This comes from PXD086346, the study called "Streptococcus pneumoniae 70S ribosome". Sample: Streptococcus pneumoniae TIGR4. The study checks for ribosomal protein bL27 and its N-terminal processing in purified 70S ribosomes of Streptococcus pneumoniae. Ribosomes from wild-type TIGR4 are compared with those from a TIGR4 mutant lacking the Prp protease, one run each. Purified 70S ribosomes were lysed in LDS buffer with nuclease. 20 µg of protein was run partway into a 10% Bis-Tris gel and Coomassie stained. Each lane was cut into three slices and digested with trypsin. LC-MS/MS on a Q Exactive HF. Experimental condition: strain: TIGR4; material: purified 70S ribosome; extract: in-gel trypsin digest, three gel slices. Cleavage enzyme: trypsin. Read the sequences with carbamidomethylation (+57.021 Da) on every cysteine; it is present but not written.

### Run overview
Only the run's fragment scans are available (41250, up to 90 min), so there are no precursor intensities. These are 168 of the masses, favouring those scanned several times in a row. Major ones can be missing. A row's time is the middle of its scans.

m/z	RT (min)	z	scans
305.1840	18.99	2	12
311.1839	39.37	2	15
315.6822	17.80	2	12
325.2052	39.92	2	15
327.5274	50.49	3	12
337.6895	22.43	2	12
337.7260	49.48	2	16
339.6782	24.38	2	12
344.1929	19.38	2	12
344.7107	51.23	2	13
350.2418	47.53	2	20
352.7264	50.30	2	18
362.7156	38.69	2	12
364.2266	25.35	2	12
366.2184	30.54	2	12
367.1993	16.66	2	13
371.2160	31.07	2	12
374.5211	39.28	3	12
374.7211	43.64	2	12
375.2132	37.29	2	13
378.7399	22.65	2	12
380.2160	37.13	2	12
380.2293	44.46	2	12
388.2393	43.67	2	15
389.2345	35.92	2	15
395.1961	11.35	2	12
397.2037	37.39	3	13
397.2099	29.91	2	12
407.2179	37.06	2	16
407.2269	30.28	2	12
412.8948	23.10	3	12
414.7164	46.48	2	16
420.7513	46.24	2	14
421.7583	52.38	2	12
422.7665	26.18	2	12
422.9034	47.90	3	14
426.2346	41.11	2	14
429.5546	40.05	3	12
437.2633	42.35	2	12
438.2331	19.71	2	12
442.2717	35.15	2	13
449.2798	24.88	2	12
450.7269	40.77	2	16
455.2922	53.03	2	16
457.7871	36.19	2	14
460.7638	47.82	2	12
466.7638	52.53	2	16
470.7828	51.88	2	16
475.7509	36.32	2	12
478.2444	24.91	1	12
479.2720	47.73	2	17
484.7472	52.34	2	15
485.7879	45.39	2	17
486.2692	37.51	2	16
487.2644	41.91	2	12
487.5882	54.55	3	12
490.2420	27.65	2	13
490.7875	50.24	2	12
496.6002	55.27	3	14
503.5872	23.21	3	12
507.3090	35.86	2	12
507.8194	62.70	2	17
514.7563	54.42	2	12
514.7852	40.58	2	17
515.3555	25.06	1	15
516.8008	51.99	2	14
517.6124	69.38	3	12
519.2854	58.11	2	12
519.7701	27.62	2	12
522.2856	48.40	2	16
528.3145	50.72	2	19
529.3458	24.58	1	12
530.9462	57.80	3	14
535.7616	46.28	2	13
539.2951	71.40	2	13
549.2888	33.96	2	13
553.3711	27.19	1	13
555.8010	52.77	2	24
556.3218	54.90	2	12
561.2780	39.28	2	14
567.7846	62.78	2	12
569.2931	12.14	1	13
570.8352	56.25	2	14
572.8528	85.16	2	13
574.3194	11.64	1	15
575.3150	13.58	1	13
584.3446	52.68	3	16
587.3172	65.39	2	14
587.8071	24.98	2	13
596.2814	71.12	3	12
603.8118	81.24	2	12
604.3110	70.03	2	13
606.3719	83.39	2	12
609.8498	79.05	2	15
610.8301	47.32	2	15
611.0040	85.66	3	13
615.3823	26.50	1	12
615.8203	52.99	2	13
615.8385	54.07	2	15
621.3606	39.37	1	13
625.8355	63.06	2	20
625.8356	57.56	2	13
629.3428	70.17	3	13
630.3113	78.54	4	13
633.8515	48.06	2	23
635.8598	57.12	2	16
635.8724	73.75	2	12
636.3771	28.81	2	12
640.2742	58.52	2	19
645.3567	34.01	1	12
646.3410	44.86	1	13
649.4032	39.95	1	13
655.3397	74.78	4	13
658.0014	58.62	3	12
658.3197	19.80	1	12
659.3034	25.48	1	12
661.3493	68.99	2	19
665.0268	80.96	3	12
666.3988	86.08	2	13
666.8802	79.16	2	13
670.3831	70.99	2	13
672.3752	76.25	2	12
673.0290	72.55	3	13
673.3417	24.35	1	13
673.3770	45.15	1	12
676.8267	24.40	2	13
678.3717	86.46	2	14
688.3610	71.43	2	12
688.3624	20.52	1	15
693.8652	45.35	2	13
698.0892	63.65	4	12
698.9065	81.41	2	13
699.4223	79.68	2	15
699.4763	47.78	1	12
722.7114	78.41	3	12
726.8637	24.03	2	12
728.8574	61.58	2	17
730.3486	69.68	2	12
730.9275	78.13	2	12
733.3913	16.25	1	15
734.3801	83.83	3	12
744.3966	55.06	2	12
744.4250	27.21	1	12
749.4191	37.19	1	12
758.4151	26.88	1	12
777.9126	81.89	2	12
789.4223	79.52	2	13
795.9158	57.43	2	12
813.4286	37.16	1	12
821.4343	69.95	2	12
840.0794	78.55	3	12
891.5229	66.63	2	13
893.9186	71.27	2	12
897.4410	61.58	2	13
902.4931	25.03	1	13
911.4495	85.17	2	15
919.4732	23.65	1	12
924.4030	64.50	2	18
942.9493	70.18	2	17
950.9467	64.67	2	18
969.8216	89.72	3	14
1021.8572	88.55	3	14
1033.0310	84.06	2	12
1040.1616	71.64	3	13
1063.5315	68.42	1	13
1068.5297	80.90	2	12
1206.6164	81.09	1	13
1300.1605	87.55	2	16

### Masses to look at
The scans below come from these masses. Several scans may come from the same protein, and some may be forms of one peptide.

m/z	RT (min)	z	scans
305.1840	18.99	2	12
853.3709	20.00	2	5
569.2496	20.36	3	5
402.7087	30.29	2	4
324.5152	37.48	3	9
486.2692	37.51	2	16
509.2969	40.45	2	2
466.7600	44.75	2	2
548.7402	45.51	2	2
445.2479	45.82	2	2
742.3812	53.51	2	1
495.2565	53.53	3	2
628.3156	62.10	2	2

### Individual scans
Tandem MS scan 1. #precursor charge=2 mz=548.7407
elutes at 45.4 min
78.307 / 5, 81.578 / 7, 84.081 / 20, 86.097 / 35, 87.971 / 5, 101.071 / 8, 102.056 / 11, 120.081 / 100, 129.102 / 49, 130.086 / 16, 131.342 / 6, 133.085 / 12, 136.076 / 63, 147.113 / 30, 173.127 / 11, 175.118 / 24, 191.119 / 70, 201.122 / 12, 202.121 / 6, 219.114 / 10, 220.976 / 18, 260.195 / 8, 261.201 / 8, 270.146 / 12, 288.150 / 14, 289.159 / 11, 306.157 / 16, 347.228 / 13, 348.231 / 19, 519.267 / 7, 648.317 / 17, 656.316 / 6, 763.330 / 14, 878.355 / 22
Candidate: AFDDENVMR
Confidence: very high, 99%
Annotated peaks: imm. F at 120.081; a2 at 191.119; y1 at 175.118; y7 at 878.355; y5 at 648.317; y2 at 306.157; y2-H2O at 288.150; y6 at 763.330; b2 at 219.114; y4 at 519.267

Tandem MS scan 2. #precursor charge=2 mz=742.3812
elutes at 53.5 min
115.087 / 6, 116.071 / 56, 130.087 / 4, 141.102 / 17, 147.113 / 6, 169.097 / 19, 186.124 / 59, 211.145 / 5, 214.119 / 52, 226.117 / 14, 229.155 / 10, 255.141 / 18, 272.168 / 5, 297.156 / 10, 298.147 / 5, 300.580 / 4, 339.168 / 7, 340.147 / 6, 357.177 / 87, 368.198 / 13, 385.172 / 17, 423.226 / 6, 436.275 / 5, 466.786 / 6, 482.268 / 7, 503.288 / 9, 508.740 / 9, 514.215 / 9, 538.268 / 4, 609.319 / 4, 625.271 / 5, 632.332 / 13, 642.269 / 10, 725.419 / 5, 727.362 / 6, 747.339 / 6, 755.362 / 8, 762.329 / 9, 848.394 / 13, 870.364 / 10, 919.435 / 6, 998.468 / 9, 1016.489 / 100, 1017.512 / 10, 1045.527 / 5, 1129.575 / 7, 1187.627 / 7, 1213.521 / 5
Candidate: APQAAGIIHSDFEK
Confidence: high, 90%
Annotated peaks: b2 at 169.097; a2 at 141.102; b4 at 368.198; b3 at 297.156; y6 at 762.329; y11 at 1187.627; y3 at 423.226; y1 at 147.113; y9 at 1045.527; y5 at 625.271; y1-NH3 at 130.087

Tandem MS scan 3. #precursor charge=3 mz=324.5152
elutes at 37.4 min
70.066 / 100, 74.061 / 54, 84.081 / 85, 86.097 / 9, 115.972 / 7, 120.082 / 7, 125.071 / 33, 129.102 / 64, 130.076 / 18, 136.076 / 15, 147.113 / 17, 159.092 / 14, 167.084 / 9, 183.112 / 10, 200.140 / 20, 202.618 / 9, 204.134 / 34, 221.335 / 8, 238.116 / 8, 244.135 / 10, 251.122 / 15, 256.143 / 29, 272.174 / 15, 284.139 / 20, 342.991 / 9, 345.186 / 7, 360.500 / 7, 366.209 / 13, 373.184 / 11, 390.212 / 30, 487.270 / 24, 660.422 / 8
Candidate: KAPSTPWGK
Confidence: very high, 99%
Annotated peaks: imm. P at 70.066; imm. K-NH3 at 84.081; y1-H2O at 129.102; y1²⁺ at 74.061; y2 at 204.134; y3 at 390.212; int(PW-CO) at 256.143; y4 at 487.270; b2 at 200.140; int(PW) at 284.139; y1 at 147.113; imm. W at 159.092; b4-H2O at 366.209; y3-NH3 at 373.184; b2-NH3 at 183.112; y4²⁺ at 244.135

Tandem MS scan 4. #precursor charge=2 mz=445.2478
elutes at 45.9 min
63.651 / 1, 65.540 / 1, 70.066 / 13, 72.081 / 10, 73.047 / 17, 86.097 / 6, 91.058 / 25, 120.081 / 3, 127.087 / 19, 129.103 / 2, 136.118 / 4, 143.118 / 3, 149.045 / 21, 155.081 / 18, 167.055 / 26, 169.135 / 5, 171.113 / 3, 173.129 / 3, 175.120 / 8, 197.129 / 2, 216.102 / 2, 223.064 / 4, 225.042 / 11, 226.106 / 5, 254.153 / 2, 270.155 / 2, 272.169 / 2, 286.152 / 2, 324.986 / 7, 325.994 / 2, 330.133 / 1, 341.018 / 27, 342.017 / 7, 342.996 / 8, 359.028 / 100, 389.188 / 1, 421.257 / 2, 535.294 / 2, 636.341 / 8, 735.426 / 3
Candidate: GPVTNFVR
Confidence: very high, 99%
Annotated peaks: a2 at 127.087; b2 at 155.081; imm. P at 70.066; imm. V at 72.081; y1 at 175.120; y5 at 636.341; imm. F at 120.081; y6 at 735.426; y4 at 535.294; b3 at 254.153; y3 at 421.257

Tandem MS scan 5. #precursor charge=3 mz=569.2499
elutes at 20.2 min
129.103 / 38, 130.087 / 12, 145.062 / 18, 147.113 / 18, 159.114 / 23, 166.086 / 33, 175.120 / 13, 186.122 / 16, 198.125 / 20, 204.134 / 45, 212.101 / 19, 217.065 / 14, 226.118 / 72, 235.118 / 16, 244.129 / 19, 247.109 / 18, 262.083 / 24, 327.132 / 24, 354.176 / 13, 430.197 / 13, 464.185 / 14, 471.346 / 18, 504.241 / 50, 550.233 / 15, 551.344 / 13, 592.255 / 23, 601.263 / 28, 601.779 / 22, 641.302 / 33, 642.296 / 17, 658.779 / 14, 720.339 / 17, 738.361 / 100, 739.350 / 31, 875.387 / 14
Candidate: GSVM[Oxidation]NPNDHPHGGGEGK
Confidence: very high, 99%
Annotated peaks: y8 at 738.361; b3-H2O at 226.118; y6 at 504.241; y2 at 204.134; y1-H2O at 129.103; y7 at 641.302; y12²⁺ at 601.263; int(PND) at 327.132; y12-H2O²⁺ at 592.255; b3 at 244.129; y1 at 147.113; b2 at 145.062; y8-H2O at 720.339; y2-H2O at 186.122; int(HP) at 235.118; b13²⁺ at 658.779; y5-NH3 at 430.197; y1-NH3 at 130.087

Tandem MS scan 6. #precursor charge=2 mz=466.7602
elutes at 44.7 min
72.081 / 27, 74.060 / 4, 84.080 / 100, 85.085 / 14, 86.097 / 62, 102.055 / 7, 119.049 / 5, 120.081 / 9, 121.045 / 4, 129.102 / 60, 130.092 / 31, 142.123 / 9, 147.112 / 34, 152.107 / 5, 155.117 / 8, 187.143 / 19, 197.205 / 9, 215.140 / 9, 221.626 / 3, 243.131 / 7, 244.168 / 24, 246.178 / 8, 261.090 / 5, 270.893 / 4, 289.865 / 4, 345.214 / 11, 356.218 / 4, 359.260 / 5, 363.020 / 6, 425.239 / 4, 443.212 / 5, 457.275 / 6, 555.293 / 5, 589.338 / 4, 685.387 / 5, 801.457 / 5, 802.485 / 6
Candidate: LTEMITPK
Confidence: very high, 98%
Annotated peaks: imm. K-NH3 at 84.080; imm. L/I at 86.097; y1-H2O at 129.102; y1 at 147.112; y2 at 244.168; a2 at 187.143; y3 at 345.214; b2 at 215.140; imm. E at 102.055; y5 at 589.338; imm. T at 74.060

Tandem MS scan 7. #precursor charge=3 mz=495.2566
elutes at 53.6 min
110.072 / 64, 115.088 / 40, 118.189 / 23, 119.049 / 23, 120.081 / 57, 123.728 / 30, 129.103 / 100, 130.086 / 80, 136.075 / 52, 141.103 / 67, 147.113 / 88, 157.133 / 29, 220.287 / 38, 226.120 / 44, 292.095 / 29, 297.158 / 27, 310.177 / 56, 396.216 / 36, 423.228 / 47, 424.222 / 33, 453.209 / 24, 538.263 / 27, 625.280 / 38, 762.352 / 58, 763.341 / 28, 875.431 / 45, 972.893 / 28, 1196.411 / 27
Same neutral mass as scan 2, in a different charge state and at about the same time. Shared peaks include scan 2's b3, y1, y3 and y5.
Candidate: APQAAGIIHSDFEK
Confidence: high, 90%
Annotated peaks: y1-H2O at 129.103; y1 at 147.113; y1-NH3 at 130.086; a2 at 141.103; imm. H at 110.072; y6 at 762.352; imm. F at 120.081; y3 at 423.228; y7 at 875.431; int(PQ) at 226.120; y5 at 625.280; b3 at 297.158; y4 at 538.263

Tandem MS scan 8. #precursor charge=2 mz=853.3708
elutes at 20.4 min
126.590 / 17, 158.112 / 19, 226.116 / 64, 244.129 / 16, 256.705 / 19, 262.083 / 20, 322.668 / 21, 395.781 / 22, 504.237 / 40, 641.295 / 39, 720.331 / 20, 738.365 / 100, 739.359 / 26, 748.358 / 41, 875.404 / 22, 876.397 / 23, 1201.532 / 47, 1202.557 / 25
The same neutral mass as scan 5, in a different charge state and at about the same time. Shared peaks include scan 5's b3, y6, y7 and y8.
Candidate: GSVM[Oxidation]NPNDHPHGGGEGK
Confidence: high, 90%
Annotated peaks: y8 at 738.365; b3-H2O at 226.116; y12 at 1201.532; y6 at 504.237; y7 at 641.295; y9 at 875.404; int(M[Oxidation]N) at 262.083; y8-H2O at 720.331; b3 at 244.129

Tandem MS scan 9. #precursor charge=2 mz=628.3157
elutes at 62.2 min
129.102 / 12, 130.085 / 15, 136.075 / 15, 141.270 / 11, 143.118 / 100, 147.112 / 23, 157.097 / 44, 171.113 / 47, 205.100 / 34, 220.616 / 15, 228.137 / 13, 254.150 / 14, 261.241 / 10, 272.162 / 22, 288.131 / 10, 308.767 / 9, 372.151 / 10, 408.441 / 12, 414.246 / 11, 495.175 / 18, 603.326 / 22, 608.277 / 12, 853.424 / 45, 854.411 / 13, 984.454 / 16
Candidate: AVTMSYEDLVK
Confidence: very high, 99%
Annotated peaks: a2 at 143.118; b2 at 171.113; y7 at 853.424; y1 at 147.112; y5 at 603.326; b3 at 272.162; y8 at 984.454; imm. Y at 136.075; y1-NH3 at 130.085; b3-H2O at 254.150; y1-H2O at 129.102

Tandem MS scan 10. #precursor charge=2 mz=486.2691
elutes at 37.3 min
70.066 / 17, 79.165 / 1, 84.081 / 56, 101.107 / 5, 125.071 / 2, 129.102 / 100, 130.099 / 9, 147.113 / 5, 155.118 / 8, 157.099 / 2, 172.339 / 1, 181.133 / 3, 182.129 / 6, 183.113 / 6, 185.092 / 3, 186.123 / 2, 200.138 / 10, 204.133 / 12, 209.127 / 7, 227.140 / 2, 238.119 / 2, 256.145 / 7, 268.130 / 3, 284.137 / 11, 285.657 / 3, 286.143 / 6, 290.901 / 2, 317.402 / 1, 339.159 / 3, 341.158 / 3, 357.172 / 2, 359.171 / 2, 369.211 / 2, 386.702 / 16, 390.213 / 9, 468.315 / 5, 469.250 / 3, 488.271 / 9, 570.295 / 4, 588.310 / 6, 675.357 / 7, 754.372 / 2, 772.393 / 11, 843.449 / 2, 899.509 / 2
Same neutral mass as scan 3, in a different charge state and at about the same time. Shared peaks include scan 3's b2, y1, y2 and y3.
Candidate: KAPSTPWGK
Confidence: very high, 99%
Annotated peaks: y1-H2O at 129.102; imm. K-NH3 at 84.081; imm. P at 70.066; y7²⁺ at 386.702; y2 at 204.133; y7 at 772.393; b2 at 200.138; y3 at 390.213; y6 at 675.357; y5 at 588.310; y5-NH3²⁺ at 286.143; b2-NH3 at 183.113; b2-H2O at 182.129; a1 at 101.107; y1 at 147.113; y5-H2O at 570.295; int(PWG) at 341.158; y5-H2O²⁺ at 285.657; y2-H2O at 186.123; y8 at 843.449

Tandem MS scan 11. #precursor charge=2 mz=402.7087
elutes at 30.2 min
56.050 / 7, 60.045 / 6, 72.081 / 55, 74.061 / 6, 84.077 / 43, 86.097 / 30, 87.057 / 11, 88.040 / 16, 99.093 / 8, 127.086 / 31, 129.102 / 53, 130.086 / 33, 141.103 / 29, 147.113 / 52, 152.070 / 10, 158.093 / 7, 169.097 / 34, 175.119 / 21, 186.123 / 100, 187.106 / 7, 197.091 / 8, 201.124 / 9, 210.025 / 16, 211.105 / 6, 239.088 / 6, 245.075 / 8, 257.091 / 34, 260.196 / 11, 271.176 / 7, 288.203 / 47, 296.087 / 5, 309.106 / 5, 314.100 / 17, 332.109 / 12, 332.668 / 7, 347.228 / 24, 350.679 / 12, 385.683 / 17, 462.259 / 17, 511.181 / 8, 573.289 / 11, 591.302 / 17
Candidate: NVEDSLK
Confidence: very high, 98%
Annotated peaks: a2 at 186.123; imm. V at 72.081; y1-H2O at 129.102; y1 at 147.113; y1-NH3 at 130.086; imm. L/I at 86.097; y3 at 347.228; y5 at 591.302; y4 at 462.259; int(EDS-H2O) at 314.100; imm. D at 88.040; int(EDS) at 332.109; a1 at 87.057; y5-H2O at 573.289; y2 at 260.196; int(SL) at 201.124; b2-NH3 at 197.091; int(ED) at 245.075; imm. S at 60.045

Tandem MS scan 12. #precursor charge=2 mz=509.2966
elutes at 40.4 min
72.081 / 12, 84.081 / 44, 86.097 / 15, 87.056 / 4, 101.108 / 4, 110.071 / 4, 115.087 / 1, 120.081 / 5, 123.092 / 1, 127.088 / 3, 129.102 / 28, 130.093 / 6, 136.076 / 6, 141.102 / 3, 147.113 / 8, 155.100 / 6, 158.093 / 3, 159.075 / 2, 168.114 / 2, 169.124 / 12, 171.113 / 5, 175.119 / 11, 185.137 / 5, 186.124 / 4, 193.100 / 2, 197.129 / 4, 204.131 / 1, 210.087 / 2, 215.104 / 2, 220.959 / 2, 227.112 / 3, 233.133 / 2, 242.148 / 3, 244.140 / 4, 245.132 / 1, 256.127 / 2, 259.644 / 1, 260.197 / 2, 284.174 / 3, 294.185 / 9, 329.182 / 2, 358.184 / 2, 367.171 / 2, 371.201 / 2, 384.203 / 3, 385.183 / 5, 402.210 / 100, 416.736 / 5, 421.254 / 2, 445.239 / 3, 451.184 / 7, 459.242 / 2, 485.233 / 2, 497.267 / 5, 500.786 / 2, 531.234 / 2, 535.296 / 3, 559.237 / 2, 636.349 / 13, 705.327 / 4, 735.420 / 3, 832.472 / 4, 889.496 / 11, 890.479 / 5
Compared with scan 4, this peptide measures about 128.10 Da heavier. Shared peaks include that scan's y1, y3, y4, y5 and y6.
Candidate: KGPVTNFVR
Confidence: very high, 99%
Annotated peaks: imm. K-NH3 at 84.081; y5 at 636.349; imm. V at 72.081; y1 at 175.119; y8 at 889.496; imm. F at 120.081; y7²⁺ at 416.736; b2 at 186.124; y7 at 832.472; imm. N at 87.056; a1 at 101.108; y4 at 535.296; y1-NH3 at 158.093; b5²⁺ at 242.148; y6 at 735.420; precursor-NH3²⁺ at 500.786; y3 at 421.254; b2-H2O at 168.114; y4-NH3²⁺ at 259.644

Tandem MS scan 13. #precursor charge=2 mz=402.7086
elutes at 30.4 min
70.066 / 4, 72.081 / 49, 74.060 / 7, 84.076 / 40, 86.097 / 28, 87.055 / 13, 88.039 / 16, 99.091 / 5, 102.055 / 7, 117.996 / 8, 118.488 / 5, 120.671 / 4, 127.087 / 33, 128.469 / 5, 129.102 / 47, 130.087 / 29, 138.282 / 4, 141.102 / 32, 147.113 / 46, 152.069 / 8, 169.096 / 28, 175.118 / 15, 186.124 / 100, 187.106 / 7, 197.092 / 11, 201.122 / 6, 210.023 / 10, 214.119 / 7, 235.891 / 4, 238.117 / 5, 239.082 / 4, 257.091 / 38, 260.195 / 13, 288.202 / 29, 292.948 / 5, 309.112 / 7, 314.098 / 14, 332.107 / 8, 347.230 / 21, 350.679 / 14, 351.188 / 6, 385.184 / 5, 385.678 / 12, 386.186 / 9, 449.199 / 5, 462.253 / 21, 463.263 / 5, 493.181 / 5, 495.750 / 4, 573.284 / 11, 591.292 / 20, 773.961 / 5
The same precursor as scan 11 and at about the same time. Shared peaks include that scan's y1, y2, y3, y4 and y5.
Candidate: NVEDSLK
Confidence: very high, 99%
Annotated peaks: a2 at 186.124; imm. V at 72.081; y1-H2O at 129.102; y1 at 147.113; y1-NH3 at 130.087; imm. L/I at 86.097; y3 at 347.230; y4 at 462.253; y5 at 591.292; imm. D at 88.039; int(EDS-H2O) at 314.098; a1 at 87.055; y2 at 260.195; y5-H2O at 573.284; b2-NH3 at 197.092; int(EDS) at 332.107; imm. E at 102.055; b2 at 214.119; int(SL) at 201.122

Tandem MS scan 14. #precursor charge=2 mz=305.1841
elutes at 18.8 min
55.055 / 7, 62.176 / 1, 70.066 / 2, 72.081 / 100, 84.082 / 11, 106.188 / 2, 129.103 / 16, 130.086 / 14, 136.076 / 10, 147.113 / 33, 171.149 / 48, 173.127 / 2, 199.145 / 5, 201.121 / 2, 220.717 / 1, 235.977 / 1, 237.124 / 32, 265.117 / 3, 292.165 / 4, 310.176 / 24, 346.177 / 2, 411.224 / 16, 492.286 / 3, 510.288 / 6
Candidate: unknown

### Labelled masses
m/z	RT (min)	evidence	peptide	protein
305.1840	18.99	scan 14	not assigned	-
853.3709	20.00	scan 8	GSVM[Oxidation]NPNDHPHGGGEGK	rplB
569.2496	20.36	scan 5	GSVM[Oxidation]NPNDHPHGGGEGK	rplB
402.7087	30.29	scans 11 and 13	NVEDSLK	Phosphate transport system permease protein PstA (A0A0H2UQJ8)
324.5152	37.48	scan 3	KAPSTPWGK	rplB
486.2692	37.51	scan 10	KAPSTPWGK	rplB
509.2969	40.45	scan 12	KGPVTNFVR	Phosphate transport system permease protein PstA (A0A0H2UQJ8)
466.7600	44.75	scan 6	LTEMITPK	ychF
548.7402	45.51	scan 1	AFDDENVMR	ychF
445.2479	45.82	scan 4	GPVTNFVR	Phosphate transport system permease protein PstA (A0A0H2UQJ8)
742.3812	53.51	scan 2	APQAAGIIHSDFEK	ychF
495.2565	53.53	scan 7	APQAAGIIHSDFEK	ychF
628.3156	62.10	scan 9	AVTMSYEDLVK	ychF

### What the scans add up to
- Scans 1, 2, 6, 7 and 9: 4 peptides of Ribosome-binding ATPase YchF (ychF, A0A0H2UMR5). These scans cover residues 54-61, 106-114, 309-322 and 327-337 of its 371 residues.
- Scans 3, 5, 8 and 10: 2 peptides of Large ribosomal subunit protein uL2 (rplB, Q97SV2). These scans cover residues 222-238 and 244-252 of its 277 residues.
- Scans 4, 11, 12 and 13: 3 peptides of Phosphate transport system permease protein PstA (SP_1398, A0A0H2UQJ8). These scans cover residues 93-101 and 151-157 of its 294 residues.